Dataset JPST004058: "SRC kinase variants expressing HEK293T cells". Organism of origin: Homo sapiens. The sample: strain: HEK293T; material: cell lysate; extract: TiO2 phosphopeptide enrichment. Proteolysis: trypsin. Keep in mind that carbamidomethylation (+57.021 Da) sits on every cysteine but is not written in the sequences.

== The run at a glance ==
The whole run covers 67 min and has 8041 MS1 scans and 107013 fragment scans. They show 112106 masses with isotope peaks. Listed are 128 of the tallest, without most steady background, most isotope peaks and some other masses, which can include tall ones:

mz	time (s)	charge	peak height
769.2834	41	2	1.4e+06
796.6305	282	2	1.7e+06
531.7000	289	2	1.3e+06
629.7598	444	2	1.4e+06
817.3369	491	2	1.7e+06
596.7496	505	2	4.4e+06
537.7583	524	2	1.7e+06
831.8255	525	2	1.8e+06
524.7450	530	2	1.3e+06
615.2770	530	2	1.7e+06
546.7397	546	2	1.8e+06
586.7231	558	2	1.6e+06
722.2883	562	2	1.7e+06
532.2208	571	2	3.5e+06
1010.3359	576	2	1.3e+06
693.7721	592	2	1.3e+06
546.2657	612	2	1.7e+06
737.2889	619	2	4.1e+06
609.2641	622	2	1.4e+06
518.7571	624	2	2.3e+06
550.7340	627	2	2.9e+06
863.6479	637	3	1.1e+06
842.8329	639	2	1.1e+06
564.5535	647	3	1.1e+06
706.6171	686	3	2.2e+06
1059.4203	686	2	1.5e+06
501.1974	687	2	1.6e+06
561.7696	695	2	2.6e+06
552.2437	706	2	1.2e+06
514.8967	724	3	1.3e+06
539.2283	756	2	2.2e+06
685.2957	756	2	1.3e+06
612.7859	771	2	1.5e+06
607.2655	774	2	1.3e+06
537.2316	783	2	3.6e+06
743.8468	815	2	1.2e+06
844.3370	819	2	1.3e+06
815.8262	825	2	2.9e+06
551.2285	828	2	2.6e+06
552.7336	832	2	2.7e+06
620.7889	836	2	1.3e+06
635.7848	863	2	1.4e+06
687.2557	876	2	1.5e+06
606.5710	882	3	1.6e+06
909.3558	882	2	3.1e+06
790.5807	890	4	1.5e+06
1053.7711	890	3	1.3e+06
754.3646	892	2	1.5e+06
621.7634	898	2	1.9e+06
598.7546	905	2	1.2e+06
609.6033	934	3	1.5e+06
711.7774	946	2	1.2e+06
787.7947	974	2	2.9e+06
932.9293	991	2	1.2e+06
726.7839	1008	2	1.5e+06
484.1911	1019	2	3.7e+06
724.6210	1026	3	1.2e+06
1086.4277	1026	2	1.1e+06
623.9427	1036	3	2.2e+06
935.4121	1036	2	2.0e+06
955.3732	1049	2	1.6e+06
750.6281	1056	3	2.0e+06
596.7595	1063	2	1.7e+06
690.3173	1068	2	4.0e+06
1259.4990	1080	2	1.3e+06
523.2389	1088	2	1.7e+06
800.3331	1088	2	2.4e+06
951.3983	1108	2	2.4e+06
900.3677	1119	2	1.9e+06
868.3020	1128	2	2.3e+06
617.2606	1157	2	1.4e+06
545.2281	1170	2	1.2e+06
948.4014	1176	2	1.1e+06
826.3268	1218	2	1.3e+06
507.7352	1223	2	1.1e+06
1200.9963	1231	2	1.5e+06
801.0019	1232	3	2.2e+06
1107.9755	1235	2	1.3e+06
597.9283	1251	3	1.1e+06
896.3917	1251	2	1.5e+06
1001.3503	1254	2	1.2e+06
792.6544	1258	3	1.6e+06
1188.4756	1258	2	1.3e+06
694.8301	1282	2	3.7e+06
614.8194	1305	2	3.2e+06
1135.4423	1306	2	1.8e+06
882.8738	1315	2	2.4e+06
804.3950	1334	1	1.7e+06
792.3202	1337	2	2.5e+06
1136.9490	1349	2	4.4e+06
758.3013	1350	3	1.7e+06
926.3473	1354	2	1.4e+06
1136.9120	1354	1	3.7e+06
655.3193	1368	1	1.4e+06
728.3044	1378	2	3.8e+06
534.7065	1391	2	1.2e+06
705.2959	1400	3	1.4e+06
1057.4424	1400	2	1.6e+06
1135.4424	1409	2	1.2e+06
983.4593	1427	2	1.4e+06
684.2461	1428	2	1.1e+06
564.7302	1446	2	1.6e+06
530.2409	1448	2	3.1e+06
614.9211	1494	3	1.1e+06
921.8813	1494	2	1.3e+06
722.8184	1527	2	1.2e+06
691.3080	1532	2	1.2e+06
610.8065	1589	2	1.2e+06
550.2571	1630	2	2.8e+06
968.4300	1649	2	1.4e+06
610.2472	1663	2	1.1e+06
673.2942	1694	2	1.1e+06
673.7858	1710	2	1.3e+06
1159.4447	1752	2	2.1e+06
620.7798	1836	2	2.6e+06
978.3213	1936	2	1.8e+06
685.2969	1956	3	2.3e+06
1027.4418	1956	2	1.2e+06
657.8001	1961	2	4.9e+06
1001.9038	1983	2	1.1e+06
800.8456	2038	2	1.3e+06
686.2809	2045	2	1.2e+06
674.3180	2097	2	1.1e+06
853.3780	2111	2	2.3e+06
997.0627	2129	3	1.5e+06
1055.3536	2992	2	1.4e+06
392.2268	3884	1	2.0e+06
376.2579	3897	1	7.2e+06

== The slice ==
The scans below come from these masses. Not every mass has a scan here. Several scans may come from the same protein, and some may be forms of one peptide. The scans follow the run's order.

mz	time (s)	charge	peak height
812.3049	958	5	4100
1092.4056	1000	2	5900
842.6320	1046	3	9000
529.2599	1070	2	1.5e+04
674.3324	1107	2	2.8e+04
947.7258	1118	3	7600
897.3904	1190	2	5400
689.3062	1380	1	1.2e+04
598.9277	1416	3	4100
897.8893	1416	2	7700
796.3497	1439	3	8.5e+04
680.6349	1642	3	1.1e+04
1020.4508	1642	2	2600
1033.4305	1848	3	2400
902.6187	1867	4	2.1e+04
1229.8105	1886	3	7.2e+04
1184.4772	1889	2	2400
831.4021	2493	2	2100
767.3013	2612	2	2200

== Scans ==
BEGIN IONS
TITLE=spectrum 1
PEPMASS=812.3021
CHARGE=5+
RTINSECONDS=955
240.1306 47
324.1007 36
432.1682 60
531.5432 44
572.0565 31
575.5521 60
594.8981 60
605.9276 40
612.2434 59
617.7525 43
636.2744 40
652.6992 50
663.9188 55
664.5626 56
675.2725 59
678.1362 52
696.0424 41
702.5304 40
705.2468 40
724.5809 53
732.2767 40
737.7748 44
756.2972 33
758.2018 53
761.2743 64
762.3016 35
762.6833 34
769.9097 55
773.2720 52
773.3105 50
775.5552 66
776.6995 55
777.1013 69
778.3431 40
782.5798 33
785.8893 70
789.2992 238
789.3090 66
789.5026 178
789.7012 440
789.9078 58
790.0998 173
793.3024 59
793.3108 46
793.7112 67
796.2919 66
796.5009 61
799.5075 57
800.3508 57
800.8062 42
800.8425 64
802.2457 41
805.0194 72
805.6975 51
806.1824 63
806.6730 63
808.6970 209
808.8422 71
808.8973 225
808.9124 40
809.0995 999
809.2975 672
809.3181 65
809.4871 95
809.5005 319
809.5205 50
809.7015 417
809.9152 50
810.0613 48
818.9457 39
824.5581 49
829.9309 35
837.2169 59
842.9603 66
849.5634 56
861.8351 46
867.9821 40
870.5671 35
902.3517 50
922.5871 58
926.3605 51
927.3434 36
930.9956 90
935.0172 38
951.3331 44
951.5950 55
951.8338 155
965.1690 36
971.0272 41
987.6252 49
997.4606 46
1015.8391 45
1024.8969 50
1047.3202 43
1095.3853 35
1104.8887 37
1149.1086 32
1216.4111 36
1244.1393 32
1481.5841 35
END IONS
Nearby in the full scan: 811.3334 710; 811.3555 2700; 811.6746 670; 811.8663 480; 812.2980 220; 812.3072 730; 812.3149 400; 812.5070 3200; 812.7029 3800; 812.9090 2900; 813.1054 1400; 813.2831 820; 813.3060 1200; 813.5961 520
Ranked matches:
  QKPESDDDS[Phospho]DRENKGEDT[Phospho]EMQNDSFHSDSHM[Oxidation]DR [about even]
  QKPES[Phospho]DDDS[Phospho]DRENKGEDTEMQNDSFHSDSHM[Oxidation]DR [less likely]
  QKPES[Phospho]DDDSDRENKGEDT[Phospho]EMQNDSFHSDSHM[Oxidation]DR [less likely]
Protein: Protein IWS1 homolog (IWS1, Q96ST2)
Peak annotations under the best match:
b2-NH3	240.1306
y7++	432.1682
b14+++	575.5521
y10++	617.7525
y11++	675.2725
y12++	732.2767
precursor-CH4SO^5	799.5075
b7	800.3508
precursor-H2O^5	808.6970
precursor-NH3^5	808.8973
precursor-NH3^5 13C	809.0995
precursor-NH3^5 13C2	809.2975
precursor-NH3^5 13C3	809.5005
y14++	861.8351
y22+++	902.3517
y15++	926.3605
b24+++	971.0272
b18-NH3++	1095.3853

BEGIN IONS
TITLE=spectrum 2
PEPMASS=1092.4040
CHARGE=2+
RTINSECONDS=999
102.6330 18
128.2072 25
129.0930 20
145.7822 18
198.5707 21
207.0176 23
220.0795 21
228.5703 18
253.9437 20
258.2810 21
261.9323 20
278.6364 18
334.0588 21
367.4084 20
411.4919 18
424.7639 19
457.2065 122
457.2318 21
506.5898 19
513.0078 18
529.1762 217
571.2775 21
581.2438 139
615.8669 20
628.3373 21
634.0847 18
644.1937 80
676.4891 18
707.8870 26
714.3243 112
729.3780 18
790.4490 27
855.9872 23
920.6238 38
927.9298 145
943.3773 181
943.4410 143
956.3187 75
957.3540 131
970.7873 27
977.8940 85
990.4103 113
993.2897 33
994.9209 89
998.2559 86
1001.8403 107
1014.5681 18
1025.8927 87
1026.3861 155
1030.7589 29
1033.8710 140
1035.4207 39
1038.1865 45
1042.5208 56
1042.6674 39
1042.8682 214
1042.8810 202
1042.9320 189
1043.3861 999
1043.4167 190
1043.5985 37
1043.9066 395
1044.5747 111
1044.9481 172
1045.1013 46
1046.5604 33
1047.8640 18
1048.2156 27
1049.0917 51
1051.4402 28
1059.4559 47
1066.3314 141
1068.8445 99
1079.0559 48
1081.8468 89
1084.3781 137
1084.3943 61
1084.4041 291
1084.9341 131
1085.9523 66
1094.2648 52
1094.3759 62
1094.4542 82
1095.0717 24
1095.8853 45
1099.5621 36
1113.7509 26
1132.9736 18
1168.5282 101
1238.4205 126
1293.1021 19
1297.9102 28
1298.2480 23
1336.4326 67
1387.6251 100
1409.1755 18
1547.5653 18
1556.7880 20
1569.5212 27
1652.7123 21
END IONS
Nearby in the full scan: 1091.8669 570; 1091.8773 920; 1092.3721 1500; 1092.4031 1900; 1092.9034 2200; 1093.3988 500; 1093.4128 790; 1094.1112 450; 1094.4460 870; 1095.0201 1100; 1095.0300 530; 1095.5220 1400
Ranked matches:
  NEVNGTSEDIKS[Phospho]EGDTQS[Phospho]N [about even]
  NEVNGTSEDIKS[Phospho]EGDT[Phospho]QSN [less likely]
Protein: Luc7-like protein 3 (LUC7L3, O95232)
Peak annotations under the best match:
b4	457.2065
y5	644.1937
b18++	1026.3861
precursor-H3PO4++	1043.4167
b10	1059.4559
y10	1238.4205
y11-NH3	1336.4326
y13	1569.5212

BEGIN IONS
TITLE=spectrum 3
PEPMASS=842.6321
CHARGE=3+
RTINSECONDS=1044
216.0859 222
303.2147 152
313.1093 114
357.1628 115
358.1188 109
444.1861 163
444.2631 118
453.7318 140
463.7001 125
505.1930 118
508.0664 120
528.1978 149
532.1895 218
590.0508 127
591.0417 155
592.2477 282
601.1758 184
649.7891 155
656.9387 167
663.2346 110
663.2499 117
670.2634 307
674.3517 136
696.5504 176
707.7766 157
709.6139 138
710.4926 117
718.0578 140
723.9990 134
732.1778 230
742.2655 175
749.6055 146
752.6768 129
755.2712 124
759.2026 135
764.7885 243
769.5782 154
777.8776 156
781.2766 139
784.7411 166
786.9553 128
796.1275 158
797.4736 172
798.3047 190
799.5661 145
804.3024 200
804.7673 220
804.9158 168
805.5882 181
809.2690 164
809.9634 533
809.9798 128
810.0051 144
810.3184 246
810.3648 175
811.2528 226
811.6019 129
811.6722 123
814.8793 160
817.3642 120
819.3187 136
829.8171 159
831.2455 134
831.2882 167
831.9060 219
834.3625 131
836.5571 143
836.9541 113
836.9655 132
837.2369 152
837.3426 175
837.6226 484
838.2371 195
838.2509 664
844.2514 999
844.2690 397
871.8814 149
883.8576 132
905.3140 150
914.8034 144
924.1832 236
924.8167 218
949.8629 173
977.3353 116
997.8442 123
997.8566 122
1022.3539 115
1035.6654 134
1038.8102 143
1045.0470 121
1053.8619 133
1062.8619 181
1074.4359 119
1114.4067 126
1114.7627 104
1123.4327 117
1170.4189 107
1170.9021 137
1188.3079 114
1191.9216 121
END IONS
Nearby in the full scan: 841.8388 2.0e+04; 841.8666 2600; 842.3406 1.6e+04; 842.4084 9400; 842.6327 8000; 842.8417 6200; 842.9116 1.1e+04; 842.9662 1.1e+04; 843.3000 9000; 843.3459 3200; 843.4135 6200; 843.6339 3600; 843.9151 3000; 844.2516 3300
Ranked matches:
  GEDTEMQNDS[Phospho]FHS[Phospho]DSHMDRK [about even]
  GEDTEMQNDSFHS[Phospho]DS[Phospho]HMDRK [less likely]
  GEDTEMQNDS[Phospho]FHSDS[Phospho]HMDRK [less likely]
Protein: Protein IWS1 homolog (IWS1, Q96ST2)
Peak annotations under the best match:
y2	303.2147
y8++	528.1978
b5	532.1895
b6	663.2346
y10++	670.2634
y17+++	742.2655
precursor-H3PO4+++	809.9634
y13-H3PO4++	819.3187
precursor-NH3+++	836.9541
b8	905.3140
y15++	997.8442
y16-NH3++	1053.8619
y18++	1170.4189

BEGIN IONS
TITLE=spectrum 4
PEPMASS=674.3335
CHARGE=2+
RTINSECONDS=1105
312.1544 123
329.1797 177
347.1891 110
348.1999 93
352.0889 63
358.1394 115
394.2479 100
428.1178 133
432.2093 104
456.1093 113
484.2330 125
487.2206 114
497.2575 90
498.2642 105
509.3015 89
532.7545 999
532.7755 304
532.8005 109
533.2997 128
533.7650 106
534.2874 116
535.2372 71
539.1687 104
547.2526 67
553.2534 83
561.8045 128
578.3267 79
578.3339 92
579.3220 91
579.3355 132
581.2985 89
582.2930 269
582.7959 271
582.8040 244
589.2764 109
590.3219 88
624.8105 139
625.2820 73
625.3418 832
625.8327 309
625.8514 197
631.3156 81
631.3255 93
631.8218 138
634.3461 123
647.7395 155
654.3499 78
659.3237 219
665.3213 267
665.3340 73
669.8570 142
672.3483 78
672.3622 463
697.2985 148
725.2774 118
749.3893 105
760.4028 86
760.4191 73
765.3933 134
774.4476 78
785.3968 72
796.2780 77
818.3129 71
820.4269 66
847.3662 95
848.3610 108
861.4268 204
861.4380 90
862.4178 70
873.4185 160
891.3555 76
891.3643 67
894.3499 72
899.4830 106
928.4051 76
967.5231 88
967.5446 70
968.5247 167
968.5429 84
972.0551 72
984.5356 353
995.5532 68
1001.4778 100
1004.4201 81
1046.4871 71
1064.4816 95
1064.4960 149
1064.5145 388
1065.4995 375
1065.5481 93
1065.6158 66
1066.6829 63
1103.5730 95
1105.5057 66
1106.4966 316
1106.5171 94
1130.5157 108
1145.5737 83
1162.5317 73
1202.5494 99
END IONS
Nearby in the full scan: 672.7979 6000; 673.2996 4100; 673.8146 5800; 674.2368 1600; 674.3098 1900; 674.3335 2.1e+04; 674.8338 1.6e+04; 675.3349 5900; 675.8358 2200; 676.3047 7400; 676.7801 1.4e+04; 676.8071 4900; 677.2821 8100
Ranked matches:
  SPVPKS[Phospho]PVEEAK [almost certain]
Protein: Neurofilament medium polypeptide (NEFM, P07197)
Peak annotations:
y3-H2O	329.1797
y3	347.1891
y8++	484.2330
b5	509.3015
y9++	532.7545
y10-H3PO4++	533.2997
b6-H3PO4	578.3267
y10++	582.2930
y10++ 13C	582.7959
internal-PVPKS[Phospho]	589.2764
precursor-H3PO4++	625.3418
y6-H2O	654.3499
precursor-H2O++	665.3213
y6	672.3622
b8-H3PO4	774.4476
b9	1001.4778
y9-H2O	1046.4871
y9	1064.4960
b11-H3PO4	1103.5730
b10	1130.5157
y10-H2O	1145.5737

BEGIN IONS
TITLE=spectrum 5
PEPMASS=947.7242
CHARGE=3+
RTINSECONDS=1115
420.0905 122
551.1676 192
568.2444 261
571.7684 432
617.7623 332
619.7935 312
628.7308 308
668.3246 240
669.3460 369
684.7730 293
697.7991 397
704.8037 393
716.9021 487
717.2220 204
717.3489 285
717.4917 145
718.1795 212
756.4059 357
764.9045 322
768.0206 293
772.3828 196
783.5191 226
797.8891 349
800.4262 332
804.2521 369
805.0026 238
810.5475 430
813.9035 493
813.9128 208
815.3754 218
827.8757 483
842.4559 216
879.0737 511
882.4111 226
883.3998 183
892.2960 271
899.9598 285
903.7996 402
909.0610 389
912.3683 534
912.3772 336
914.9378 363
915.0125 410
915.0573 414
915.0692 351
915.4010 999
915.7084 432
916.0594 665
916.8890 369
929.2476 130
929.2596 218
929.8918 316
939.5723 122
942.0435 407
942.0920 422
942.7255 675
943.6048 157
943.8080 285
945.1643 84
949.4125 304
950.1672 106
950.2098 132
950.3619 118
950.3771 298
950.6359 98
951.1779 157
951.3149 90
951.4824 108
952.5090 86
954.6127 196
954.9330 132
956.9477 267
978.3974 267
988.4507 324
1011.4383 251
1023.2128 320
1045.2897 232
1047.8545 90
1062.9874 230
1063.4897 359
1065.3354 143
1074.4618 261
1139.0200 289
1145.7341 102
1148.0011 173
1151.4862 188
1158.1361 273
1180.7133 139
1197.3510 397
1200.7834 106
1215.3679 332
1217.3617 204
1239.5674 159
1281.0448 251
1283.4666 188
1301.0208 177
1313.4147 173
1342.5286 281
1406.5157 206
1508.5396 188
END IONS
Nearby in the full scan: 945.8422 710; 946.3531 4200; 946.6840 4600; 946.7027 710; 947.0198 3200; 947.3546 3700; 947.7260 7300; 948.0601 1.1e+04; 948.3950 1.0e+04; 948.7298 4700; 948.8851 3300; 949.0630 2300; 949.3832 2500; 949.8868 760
Ranked matches:
  S[Phospho]HSGTS[Phospho]PDNTAPPPPPPRPQPS[Phospho]HSR [less likely]
  S[Phospho]HSGTS[Phospho]PDNTAPPPPPPRPQPSHS[Phospho]R [less likely]
  S[Phospho]HS[Phospho]GTSPDNTAPPPPPPRPQPS[Phospho]HSR [less likely]
  S[Phospho]HS[Phospho]GTSPDNTAPPPPPPRPQPSHS[Phospho]R [less likely]
Protein: RalBP1-associated Eps domain-containing protein 1 (REPS1, Q96D71), if the peptide is right
Peak annotations under the best match:
y10++	619.7935
y11++	668.3246
y14-H3PO4++	764.9045
y15-H3PO4++	800.4262
y14++	813.9035
precursor-H3PO4+++	915.0692
precursor-H3PO4+++ 13C	915.4010
b8	929.2476
precursor-NH3+++	942.0435
y17++	956.9477
y19++	1062.9874
y19++ 13C	1063.4897
b11-H2O	1197.3510
b11	1215.3679

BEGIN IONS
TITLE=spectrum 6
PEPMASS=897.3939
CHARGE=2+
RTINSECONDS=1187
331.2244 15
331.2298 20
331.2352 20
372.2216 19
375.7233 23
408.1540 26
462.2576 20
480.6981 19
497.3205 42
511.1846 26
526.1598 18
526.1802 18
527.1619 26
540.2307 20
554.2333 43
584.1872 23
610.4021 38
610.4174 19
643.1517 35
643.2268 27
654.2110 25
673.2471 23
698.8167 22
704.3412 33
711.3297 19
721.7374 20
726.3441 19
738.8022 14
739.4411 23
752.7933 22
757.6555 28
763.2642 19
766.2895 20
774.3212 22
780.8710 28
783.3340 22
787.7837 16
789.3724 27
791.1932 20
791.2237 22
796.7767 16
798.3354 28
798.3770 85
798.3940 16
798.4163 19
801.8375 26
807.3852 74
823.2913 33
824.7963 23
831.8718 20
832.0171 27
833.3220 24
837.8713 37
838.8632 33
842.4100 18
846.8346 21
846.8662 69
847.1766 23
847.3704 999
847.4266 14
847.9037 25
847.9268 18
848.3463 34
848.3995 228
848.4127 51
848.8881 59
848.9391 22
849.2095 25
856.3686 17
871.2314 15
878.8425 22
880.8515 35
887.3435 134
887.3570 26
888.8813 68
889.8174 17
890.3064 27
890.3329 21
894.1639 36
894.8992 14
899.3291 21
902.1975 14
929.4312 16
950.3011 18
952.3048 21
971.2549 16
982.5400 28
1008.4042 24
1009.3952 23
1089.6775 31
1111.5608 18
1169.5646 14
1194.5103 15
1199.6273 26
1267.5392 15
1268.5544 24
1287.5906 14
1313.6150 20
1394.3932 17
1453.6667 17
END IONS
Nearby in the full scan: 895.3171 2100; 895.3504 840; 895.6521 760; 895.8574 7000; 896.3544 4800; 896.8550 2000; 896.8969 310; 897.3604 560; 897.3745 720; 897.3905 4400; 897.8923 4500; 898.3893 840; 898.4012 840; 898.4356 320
Ranked matches:
  NQAS[Phospho]DSENEELPKPR [about even]
  NQASDS[Phospho]ENEELPKPR [less likely]
Protein: Protein IWS1 homolog (IWS1, Q96ST2)
Peak annotations under the best match:
y4	497.3205
y5	610.4021
y6	739.4411
b13-H2O++	752.7933
precursor-H3PO4++	848.3995
precursor-NH3++	888.8813
y8	982.5400
y9	1111.5608
y11	1313.6150
y13-H3PO4	1453.6667

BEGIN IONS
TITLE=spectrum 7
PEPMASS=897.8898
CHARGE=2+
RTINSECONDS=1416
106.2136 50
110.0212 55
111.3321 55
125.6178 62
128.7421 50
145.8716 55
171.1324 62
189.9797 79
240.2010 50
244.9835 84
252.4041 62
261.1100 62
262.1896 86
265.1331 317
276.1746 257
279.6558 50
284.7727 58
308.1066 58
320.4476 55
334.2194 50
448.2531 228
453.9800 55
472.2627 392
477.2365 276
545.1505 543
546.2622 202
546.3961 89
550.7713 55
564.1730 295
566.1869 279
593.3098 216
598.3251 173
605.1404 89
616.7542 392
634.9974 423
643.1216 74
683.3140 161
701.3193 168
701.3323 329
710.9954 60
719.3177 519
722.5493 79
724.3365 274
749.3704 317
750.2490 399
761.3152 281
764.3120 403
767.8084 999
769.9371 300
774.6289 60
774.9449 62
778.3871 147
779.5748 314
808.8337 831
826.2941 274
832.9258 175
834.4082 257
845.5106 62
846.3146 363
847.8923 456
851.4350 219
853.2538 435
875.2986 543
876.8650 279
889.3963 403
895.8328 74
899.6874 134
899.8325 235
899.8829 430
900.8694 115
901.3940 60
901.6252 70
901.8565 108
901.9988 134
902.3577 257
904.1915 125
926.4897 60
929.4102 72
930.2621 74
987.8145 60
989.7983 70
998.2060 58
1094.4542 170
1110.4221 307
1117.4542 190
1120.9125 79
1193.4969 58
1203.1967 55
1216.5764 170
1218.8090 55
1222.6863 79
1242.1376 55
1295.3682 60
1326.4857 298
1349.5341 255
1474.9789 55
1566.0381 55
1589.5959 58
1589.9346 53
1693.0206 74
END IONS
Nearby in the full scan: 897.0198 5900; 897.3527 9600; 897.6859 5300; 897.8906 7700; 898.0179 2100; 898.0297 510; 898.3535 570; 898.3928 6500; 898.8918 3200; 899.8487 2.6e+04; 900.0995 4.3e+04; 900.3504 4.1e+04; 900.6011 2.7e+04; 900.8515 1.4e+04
Ranked matches:
  FLDTSHY[Phospho]STAGSSSVR [highly likely]
Protein: Exocyst complex component 4 (EXOC4, Q96A65)
Peak annotations:
y4	448.2531
b4	477.2365
b5-H2O	546.2622
b6-H2O	683.3140
b6	701.3193
y14++	767.8084
y9-NH3	834.4082
y9	851.4350
y10	1094.4542

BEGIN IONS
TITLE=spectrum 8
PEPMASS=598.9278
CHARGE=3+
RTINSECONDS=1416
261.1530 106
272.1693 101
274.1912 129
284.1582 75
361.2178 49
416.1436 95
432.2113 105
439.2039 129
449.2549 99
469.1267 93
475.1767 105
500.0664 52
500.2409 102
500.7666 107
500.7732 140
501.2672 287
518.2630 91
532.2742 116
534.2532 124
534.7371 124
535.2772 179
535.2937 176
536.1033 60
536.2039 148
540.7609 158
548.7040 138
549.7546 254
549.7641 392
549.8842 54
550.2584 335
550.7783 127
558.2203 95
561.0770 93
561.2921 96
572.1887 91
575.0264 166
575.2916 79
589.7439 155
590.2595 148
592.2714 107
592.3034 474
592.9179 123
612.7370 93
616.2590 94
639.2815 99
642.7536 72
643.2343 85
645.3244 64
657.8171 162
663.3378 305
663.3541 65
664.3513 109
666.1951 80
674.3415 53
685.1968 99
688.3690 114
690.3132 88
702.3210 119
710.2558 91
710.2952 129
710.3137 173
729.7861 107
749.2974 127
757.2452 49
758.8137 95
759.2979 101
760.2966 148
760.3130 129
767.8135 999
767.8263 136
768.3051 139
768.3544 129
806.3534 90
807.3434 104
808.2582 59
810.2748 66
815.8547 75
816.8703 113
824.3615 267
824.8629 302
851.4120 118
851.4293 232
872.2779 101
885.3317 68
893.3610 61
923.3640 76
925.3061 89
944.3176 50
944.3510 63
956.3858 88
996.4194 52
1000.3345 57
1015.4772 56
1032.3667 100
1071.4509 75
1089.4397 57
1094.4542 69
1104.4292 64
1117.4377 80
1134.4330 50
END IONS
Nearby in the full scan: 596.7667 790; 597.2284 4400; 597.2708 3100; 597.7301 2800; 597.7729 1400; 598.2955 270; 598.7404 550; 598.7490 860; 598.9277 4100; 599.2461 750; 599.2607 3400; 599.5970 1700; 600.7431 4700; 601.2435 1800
Same neutral mass as scan 7, in a different charge state and at about the same time. Recurring here: that scan's y9, y10 and y14++.
Ranked matches:
  FLDTSHY[Phospho]STAGSSSVR [almost certain]
Protein: Exocyst complex component 4 (EXOC4, Q96A65)
Peak annotations:
y2	274.1912
y3	361.2178
y5-NH3	518.2630
y5	535.2772
y6	592.3034
precursor-H2O+++	592.9179
y11++	616.2590
y7-H2O	645.3244
y7	663.3378
y13++	710.2952
y14-H2O++	758.8137
y14-NH3++	759.2979
y14++	767.8135
y15-NH3++	815.8547
y15++	824.3615
y15++ 13C	824.8629
y9	851.4293
b7	944.3510
y10	1094.4542

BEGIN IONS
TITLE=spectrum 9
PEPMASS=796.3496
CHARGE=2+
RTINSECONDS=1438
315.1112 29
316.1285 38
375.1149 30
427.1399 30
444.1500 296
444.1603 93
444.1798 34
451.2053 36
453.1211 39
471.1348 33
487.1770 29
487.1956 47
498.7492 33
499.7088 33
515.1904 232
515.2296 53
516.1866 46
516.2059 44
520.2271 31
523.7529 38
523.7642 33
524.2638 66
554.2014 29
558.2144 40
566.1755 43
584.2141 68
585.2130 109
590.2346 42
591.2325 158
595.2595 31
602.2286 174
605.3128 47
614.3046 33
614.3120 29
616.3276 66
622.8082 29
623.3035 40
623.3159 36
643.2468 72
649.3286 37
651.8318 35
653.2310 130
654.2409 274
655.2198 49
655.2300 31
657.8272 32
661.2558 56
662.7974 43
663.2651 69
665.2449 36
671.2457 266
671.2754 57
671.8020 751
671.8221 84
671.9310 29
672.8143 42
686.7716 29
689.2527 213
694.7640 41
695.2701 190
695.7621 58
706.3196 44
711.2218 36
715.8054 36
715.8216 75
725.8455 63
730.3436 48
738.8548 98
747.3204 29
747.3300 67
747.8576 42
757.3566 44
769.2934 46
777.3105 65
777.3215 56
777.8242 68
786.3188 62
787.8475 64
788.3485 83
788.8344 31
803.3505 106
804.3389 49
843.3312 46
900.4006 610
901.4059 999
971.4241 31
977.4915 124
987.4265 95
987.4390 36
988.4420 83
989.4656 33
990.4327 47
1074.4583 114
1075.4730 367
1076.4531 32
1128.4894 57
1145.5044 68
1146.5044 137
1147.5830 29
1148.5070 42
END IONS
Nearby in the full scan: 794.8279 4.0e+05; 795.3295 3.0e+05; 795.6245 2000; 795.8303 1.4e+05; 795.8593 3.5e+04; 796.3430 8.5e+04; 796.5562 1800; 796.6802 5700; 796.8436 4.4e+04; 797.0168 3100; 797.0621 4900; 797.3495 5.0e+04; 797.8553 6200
Ranked matches: unknown

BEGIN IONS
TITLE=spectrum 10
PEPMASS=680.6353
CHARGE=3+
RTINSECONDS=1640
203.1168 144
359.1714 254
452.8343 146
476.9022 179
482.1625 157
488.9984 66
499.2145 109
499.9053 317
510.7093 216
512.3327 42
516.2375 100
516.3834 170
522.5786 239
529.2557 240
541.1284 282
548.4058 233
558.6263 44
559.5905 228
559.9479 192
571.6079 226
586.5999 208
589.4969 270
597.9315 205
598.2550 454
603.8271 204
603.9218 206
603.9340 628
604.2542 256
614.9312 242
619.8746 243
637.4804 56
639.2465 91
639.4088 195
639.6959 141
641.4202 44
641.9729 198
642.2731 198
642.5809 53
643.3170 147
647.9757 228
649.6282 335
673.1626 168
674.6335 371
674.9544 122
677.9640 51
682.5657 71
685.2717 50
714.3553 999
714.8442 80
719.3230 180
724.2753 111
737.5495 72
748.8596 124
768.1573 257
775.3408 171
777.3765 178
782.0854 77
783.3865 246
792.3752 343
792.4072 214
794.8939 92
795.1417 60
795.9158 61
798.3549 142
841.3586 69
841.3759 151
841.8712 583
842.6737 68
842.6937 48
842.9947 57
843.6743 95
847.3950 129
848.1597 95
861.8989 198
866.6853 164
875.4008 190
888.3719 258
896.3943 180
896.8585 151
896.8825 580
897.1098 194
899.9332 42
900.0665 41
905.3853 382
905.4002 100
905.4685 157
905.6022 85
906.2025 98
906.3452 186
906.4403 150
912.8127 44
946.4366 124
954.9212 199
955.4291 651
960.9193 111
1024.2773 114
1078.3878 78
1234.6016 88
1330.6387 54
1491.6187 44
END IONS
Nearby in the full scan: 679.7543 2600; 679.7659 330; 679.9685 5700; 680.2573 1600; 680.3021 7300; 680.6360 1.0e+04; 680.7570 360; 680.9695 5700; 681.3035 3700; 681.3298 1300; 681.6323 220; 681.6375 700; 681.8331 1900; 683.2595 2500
Ranked matches:
  MVQSS[Phospho]PPISGEDNKWER [highly likely]
Protein: Girdin (CCDC88A, Q3V6T2)
Peak annotations:
a2	203.1168
b3	359.1714
internal-VQSS[Phospho]	482.1625
precursor-H3PO4+++	647.9757
precursor-H2O+++	674.6335
precursor-NH3+++	674.9544
y12++	714.3553
y13-H3PO4++	748.8596
y14-H3PO4++	792.3752
y14++	841.3586
y6	847.3950
y15-H2O++	896.3943
y15-NH3++	896.8825
y15++	905.4002
y16++	954.9212
y11	1330.6387

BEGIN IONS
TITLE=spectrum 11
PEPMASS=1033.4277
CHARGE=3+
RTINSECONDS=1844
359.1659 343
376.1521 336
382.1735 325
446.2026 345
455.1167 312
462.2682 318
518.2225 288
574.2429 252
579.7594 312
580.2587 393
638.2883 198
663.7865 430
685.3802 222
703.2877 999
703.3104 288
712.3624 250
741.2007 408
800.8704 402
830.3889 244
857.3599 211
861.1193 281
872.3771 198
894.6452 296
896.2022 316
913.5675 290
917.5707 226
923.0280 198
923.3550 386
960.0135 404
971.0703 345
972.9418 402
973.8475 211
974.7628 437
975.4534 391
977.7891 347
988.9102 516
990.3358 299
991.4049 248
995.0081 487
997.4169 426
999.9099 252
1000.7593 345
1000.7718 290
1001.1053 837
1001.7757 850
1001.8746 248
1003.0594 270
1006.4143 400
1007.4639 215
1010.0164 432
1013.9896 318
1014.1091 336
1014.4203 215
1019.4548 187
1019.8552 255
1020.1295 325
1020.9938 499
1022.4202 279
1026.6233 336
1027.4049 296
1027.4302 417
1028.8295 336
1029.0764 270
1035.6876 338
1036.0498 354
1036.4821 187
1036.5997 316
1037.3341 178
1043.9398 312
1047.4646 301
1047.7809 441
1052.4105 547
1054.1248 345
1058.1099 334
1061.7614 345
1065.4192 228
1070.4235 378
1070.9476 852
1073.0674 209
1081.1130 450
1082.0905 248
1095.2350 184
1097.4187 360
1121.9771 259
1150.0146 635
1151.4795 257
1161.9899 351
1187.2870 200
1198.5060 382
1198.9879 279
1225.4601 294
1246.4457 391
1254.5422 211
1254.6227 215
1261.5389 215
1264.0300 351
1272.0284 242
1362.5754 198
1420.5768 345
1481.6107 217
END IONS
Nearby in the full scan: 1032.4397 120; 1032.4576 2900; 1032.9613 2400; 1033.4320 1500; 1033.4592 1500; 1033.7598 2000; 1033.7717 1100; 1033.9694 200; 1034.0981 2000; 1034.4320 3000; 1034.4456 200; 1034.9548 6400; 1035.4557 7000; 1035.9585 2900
Ranked matches:
  TSADAQEPASPVVS[Phospho]PQQS[Phospho]PPTS[Phospho]PHTWR [less likely]
Protein: RalBP1-associated Eps domain-containing protein 1 (REPS1, Q96D71), if the peptide is right
Peak annotations:
b6	574.2429
y9++	579.7594
y9++ 13C	580.2587
b7	703.2877
y14++	923.3550
precursor-H3PO4+++	1000.7718
precursor-H3PO4+++ 13C	1001.1053
y16++	1022.4202
precursor-H2O+++	1027.4302
y17++	1070.9476
y20++	1198.5060
y23++	1362.5754
b14	1420.5768

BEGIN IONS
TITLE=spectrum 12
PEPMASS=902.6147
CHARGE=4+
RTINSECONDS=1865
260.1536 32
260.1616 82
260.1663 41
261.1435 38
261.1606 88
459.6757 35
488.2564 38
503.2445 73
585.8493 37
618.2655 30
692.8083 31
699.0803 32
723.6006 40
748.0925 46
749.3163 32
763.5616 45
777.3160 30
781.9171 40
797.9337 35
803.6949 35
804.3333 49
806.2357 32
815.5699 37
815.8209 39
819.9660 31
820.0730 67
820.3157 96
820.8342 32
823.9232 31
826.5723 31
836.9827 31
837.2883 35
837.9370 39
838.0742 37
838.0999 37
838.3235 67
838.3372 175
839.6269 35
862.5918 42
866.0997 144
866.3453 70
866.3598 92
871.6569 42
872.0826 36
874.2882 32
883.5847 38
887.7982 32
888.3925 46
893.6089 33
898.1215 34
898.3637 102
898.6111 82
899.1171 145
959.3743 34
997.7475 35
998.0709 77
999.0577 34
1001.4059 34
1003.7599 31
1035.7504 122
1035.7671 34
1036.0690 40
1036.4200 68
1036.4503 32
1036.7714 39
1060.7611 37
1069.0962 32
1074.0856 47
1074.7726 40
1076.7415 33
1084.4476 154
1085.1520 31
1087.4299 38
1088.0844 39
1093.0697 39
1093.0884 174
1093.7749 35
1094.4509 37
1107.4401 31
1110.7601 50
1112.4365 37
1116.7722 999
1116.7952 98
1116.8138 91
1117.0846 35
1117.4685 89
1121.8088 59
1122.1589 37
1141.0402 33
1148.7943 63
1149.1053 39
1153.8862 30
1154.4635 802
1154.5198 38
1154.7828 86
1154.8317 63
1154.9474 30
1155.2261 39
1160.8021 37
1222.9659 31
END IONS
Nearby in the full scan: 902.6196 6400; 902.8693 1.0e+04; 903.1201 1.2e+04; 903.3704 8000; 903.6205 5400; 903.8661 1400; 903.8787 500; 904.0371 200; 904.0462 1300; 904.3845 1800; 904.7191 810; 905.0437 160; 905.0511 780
Ranked matches:
  TRDDGDEEGLLTHSEEELEHS[Phospho]QDTDADDGALQ [about even]
  TRDDGDEEGLLTHS[Phospho]EEELEHSQDTDADDGALQ [less likely]
  TRDDGDEEGLLTHSEEELEHSQDT[Phospho]DADDGALQ [less likely]
  TRDDGDEEGLLT[Phospho]HSEEELEHSQDTDADDGALQ [less likely]
Protein: RNA-binding protein Raly (RALY, Q9UKM9)
Peak annotations under the best match:
y2	260.1616
b8++	459.6757
y5	503.2445
y6	618.2655
y8	804.3333
precursor-H2O++++	898.1215
precursor-NH3++++	898.3637
precursor-NH3++++ 13C	898.6111
b27+++	1035.7504
b28+++	1074.0856
b29+++	1093.0884
b30+++	1116.7722
b31+++	1154.4635

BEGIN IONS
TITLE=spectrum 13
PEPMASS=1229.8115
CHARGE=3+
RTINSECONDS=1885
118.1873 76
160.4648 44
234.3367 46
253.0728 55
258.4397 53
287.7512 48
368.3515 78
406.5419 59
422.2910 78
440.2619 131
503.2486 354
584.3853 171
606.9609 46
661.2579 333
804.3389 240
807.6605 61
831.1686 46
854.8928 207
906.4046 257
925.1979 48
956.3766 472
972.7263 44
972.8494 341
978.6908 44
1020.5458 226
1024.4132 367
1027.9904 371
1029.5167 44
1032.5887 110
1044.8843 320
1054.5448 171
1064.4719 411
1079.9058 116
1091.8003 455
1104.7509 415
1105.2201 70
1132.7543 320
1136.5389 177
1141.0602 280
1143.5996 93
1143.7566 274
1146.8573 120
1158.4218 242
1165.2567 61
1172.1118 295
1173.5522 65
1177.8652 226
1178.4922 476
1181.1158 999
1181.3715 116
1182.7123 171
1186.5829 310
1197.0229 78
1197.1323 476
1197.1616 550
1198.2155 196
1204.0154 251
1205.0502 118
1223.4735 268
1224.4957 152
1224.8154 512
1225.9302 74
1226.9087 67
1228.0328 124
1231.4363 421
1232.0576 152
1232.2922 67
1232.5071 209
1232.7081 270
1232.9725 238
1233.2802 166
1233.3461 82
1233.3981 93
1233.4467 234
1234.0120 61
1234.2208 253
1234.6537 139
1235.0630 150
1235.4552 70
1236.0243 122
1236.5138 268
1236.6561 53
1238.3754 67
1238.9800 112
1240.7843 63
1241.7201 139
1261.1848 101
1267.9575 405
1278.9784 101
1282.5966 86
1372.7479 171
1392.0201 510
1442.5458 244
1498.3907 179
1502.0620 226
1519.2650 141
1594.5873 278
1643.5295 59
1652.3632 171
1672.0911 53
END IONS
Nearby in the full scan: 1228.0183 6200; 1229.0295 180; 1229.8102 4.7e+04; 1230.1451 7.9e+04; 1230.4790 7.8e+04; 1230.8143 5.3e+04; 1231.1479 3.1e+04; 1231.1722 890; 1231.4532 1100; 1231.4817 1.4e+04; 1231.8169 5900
Ranked matches:
  T[Phospho]RDDGDEEGLLTHS[Phospho]EEELEHSQDTDADDGALQ [less likely]
  T[Phospho]RDDGDEEGLLT[Phospho]HSEEELEHSQDTDADDGALQ [less likely]
  TRDDGDEEGLLT[Phospho]HS[Phospho]EEELEHSQDTDADDGALQ [less likely]
Protein: RNA-binding protein Raly (RALY, Q9UKM9), if the peptide is right
Peak annotations under the best match:
y5	503.2486
y8	804.3389
b16++	972.8494
b19++	1158.4218
precursor-H3PO4+++	1197.1616
b23++	1392.0201
b24++	1442.5458

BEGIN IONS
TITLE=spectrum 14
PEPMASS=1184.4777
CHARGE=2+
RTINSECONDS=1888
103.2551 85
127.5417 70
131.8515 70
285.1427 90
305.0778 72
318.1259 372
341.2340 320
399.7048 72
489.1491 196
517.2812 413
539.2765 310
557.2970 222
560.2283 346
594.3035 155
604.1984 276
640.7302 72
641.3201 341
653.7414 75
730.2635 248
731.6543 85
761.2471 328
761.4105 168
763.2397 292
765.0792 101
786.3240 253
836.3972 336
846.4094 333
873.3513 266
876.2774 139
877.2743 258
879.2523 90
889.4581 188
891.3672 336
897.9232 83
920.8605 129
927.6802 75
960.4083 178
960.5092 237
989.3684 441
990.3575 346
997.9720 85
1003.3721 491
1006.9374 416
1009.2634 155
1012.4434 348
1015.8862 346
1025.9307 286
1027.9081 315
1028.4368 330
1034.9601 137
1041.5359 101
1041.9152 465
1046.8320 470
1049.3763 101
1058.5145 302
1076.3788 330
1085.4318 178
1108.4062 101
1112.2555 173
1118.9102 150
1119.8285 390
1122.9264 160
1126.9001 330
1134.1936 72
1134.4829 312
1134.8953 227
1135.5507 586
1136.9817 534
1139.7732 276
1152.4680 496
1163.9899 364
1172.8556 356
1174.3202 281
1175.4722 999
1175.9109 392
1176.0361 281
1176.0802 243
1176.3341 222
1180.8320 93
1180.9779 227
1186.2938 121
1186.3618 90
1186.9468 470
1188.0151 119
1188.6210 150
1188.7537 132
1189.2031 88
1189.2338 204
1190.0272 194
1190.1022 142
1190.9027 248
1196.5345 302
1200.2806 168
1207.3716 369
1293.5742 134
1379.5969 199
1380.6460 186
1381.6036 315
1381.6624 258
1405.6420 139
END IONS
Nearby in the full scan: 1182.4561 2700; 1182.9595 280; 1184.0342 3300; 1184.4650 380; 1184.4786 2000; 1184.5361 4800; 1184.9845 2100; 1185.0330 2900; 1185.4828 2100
Ranked matches:
  DTTS[Phospho]FEDISPQGVSDDSSTGSR [about even]
  DTT[Phospho]SFEDISPQGVSDDSSTGSR [less likely]
  DT[Phospho]TSFEDISPQGVSDDSSTGSR [less likely]
Protein: Girdin (CCDC88A, Q3V6T2), if the peptide is right
Peak annotations under the best match:
b3	318.1259
b6	761.2471
b7	876.2774
b8-H3PO4	891.3672
b8	989.3684
y19++	1025.9307
b9	1076.3788
precursor-H2O++	1175.4722
y14	1379.5969

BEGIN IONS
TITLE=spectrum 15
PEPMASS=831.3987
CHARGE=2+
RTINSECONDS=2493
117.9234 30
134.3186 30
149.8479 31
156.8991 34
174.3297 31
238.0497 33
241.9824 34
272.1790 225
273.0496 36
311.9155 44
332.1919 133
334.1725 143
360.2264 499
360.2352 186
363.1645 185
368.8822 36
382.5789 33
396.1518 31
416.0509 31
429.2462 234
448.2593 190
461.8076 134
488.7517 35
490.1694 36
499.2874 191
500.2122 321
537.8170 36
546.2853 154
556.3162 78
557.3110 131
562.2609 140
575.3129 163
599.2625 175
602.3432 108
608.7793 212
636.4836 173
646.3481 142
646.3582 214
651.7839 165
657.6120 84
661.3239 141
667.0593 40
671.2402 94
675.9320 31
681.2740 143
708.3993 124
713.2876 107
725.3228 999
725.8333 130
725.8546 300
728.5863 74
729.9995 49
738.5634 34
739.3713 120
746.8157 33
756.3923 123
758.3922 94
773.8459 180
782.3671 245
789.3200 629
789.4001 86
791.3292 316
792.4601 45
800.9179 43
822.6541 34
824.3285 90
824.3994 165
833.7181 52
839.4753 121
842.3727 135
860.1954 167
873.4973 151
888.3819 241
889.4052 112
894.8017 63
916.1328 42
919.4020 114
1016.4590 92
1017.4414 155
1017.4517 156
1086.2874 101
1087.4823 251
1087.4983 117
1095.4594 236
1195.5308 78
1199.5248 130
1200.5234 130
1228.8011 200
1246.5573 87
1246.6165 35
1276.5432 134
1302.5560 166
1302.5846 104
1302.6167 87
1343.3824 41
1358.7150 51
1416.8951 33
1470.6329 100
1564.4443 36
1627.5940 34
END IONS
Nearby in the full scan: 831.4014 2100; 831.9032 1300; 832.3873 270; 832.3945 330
Ranked matches:
  VLFSQAQVY[Phospho]ELER [almost certain]
Protein: Homeobox protein Nkx-2.4 (NKX2-4, Q9H2Z4) (or a close relative)
Peak annotations:
b3	360.2264
internal-FSQ	363.1645
b4-H2O	429.2462
y7-NH3++	500.2122
y4	546.2853
b5-H2O	557.3110
b5	575.3129
y9-H2O++	599.2625
b6	646.3582
y10++	651.7839
y11++	725.3228
b7-H2O	756.3923
y5	789.3200
b8	873.4973
y6	888.3819
y7	1016.4590
y8	1087.4823
y10	1302.5846
b12-NH3	1470.6329

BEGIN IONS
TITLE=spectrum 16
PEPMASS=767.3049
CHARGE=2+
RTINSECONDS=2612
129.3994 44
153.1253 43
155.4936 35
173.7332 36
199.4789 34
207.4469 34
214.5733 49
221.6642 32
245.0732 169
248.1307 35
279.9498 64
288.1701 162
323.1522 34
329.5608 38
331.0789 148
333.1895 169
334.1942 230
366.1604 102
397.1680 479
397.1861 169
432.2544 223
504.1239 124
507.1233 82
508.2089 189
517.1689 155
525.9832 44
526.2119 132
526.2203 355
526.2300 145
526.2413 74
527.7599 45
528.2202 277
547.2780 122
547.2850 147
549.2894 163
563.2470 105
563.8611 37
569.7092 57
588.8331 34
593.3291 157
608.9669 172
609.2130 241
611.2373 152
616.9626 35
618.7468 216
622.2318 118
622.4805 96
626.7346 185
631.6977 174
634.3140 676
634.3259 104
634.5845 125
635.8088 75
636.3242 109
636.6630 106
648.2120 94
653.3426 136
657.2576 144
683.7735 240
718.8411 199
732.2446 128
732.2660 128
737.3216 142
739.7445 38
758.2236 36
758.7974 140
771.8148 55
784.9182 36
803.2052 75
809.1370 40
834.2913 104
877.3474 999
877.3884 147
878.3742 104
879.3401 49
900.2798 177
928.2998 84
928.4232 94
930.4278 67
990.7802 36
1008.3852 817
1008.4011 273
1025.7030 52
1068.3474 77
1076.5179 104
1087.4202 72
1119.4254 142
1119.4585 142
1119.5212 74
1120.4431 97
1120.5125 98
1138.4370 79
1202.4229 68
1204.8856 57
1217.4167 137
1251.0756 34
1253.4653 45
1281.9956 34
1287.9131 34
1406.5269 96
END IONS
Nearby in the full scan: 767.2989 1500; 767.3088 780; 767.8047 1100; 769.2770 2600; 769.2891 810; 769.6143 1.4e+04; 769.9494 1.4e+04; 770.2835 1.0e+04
Ranked matches:
  [Gln->pyro-Glu]-QGLDEMY[Phospho]SDVWK [almost certain]
Protein: RUN and FYVE domain-containing protein 1 (RUFY1, Q96T51)
Peak annotations:
y2	333.1895
b4	397.1680
y3	432.2544
b5-H2O	508.2089
b5	526.2119
y4	547.2850
y9++	626.7346
y5	634.3140
b6	657.2576
precursor-NH3++	758.7974
y6	877.3474
b7	900.2798
y7	1008.3852
y8-H2O	1119.4254

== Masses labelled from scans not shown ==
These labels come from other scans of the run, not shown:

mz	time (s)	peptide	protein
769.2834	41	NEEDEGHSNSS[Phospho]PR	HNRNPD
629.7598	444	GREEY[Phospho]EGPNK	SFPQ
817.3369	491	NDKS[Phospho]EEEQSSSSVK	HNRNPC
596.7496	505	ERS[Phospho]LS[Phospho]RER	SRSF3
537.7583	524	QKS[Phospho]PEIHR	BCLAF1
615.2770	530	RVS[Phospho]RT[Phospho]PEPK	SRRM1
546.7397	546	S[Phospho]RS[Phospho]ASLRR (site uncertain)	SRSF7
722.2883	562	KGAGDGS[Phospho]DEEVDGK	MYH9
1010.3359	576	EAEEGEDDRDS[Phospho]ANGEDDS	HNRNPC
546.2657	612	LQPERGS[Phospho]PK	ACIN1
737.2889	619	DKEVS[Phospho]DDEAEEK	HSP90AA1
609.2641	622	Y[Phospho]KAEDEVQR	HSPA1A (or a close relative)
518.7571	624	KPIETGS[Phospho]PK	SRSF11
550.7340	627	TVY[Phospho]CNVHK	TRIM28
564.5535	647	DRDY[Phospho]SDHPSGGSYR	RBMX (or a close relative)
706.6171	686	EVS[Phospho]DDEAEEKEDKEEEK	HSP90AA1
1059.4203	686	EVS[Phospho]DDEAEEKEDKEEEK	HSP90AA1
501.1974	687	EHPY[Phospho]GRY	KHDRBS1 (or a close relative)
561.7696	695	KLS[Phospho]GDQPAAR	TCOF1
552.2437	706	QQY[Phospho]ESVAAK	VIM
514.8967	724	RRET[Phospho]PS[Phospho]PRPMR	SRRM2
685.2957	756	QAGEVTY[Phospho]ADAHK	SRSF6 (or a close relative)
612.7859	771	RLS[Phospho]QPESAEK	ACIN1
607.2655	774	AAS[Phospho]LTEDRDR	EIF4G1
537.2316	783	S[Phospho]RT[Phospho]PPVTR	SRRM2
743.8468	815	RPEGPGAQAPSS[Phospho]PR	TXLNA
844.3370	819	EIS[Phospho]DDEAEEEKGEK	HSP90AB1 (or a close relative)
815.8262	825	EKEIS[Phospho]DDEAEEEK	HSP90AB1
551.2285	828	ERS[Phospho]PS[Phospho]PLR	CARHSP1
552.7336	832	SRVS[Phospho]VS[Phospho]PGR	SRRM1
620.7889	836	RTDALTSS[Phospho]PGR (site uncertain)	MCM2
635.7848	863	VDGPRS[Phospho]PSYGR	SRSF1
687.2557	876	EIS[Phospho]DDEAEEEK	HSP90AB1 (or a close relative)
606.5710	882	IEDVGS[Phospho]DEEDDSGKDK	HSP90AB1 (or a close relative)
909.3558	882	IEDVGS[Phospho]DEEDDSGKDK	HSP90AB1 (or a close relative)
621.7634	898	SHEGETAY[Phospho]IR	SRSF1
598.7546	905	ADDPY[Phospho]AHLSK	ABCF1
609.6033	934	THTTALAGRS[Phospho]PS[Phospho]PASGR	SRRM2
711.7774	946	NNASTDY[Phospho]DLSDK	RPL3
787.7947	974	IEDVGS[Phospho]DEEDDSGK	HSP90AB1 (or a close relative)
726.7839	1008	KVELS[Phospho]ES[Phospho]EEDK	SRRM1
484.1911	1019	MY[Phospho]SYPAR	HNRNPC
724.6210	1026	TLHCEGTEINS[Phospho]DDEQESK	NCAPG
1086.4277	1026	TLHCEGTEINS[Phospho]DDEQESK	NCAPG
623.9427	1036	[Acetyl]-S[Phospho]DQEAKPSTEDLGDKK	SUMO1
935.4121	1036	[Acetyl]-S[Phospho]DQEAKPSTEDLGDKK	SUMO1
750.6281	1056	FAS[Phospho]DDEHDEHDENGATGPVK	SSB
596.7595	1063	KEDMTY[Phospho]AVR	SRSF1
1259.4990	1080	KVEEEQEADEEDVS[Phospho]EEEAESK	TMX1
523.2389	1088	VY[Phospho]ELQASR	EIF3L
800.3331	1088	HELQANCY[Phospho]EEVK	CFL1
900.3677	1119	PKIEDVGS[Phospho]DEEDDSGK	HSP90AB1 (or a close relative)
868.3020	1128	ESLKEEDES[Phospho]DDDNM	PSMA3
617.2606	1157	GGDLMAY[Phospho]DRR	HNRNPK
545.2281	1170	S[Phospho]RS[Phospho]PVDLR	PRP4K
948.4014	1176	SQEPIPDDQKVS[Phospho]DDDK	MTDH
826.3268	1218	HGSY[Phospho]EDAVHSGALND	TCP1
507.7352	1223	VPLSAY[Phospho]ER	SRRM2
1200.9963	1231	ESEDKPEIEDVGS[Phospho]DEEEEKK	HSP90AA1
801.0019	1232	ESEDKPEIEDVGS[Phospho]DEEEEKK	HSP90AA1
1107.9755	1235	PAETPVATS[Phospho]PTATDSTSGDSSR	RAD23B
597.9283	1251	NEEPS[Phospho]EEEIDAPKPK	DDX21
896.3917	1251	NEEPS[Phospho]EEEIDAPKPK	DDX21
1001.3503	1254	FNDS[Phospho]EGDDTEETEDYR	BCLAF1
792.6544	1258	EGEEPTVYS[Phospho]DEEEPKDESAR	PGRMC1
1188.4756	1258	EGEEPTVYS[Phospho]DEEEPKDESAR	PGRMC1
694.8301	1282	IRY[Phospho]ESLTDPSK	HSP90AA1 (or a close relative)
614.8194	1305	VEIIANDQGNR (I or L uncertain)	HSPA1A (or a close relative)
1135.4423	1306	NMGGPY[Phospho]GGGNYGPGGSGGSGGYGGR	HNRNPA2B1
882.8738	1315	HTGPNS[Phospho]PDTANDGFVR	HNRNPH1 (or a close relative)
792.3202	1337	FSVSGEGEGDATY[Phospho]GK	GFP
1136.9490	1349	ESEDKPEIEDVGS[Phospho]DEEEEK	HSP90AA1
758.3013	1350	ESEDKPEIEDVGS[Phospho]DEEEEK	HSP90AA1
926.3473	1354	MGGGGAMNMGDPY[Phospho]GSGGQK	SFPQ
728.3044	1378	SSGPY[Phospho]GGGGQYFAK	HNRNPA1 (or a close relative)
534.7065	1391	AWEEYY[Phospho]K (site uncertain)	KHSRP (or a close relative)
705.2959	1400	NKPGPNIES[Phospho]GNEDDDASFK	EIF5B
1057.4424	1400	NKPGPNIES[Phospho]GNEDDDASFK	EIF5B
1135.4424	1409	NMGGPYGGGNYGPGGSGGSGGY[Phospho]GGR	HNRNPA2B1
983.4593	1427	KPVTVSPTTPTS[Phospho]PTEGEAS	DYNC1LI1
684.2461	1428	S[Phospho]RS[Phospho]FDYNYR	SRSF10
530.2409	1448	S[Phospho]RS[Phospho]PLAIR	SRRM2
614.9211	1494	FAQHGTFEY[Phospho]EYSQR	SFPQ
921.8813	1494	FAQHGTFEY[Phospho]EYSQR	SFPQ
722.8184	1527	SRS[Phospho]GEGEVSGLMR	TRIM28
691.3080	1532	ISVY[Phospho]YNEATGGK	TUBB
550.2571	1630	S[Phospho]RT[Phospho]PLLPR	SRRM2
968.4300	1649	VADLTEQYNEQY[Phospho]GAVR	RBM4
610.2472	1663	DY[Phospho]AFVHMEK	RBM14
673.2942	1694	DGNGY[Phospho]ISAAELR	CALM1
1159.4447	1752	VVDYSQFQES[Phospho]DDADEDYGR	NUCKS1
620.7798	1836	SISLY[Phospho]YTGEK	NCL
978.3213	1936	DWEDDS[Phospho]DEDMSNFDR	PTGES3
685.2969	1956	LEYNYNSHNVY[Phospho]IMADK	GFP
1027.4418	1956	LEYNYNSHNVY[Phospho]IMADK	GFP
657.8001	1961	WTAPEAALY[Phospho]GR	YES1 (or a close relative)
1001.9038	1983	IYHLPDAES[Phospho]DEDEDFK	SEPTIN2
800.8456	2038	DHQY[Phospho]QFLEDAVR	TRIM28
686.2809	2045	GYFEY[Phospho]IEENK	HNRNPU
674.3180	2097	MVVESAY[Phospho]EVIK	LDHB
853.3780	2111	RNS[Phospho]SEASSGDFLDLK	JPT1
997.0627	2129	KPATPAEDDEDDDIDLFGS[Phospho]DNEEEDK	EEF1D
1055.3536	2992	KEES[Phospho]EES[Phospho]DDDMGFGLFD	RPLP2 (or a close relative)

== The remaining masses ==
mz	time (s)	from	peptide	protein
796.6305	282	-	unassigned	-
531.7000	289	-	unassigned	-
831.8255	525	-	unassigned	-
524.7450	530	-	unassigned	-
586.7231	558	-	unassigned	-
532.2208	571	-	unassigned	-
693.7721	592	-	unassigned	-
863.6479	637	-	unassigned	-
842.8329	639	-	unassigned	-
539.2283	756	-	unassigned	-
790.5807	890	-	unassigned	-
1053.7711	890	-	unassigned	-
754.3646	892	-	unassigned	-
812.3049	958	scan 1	QKPESDDDS[Phospho]DRENKGEDT[Phospho]EMQNDSFHSDSHM[Oxidation]DR (site uncertain)	IWS1
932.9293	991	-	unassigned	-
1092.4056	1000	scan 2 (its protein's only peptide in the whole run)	NEVNGTSEDIKS[Phospho]EGDTQS[Phospho]N (site uncertain)	LUC7L3 (rests on one peptide)
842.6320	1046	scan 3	GEDTEMQNDS[Phospho]FHS[Phospho]DSHMDRK (site uncertain)	IWS1
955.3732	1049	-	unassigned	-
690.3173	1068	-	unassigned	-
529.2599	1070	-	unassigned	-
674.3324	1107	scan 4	SPVPKS[Phospho]PVEEAK	NEFM
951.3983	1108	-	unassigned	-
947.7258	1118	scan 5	S[Phospho]HSGTS[Phospho]PDNTAPPPPPPRPQPS[Phospho]HSR (only a guess)	REPS1, if the peptide is right
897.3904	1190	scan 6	NQAS[Phospho]DSENEELPKPR (site uncertain)	IWS1
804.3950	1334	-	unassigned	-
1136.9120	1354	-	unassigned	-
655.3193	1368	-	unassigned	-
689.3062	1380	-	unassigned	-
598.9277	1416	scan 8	FLDTSHY[Phospho]STAGSSSVR	EXOC4
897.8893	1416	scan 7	FLDTSHY[Phospho]STAGSSSVR	EXOC4
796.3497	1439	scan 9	unassigned	-
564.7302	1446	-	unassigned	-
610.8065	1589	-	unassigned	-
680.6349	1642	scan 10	MVQSS[Phospho]PPISGEDNKWER	CCDC88A
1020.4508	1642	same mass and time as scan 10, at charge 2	MVQSS[Phospho]PPISGEDNKWER	CCDC88A
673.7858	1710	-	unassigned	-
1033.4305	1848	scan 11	TSADAQEPASPVVS[Phospho]PQQS[Phospho]PPTS[Phospho]PHTWR (only a guess)	REPS1, if the peptide is right
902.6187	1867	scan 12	TRDDGDEEGLLTHSEEELEHS[Phospho]QDTDADDGALQ (site uncertain)	RALY
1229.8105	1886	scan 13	T[Phospho]RDDGDEEGLLTHS[Phospho]EEELEHSQDTDADDGALQ (only a guess)	RALY, if the peptide is right
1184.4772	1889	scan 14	DTTS[Phospho]FEDISPQGVSDDSSTGSR (only a guess)	CCDC88A, if the peptide is right
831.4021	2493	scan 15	VLFSQAQVY[Phospho]ELER	NKX2-4 (or a close relative)
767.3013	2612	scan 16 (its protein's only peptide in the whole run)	[Gln->pyro-Glu]-QGLDEMY[Phospho]SDVWK	RUFY1 (rests on one peptide)
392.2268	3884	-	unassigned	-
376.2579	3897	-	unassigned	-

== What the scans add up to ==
- Scans 1, 3 and 6: 3 peptides of Protein IWS1 homolog (IWS1, Q96ST2). These scans cover residues 284-298 and 325-358 of its 819 residues.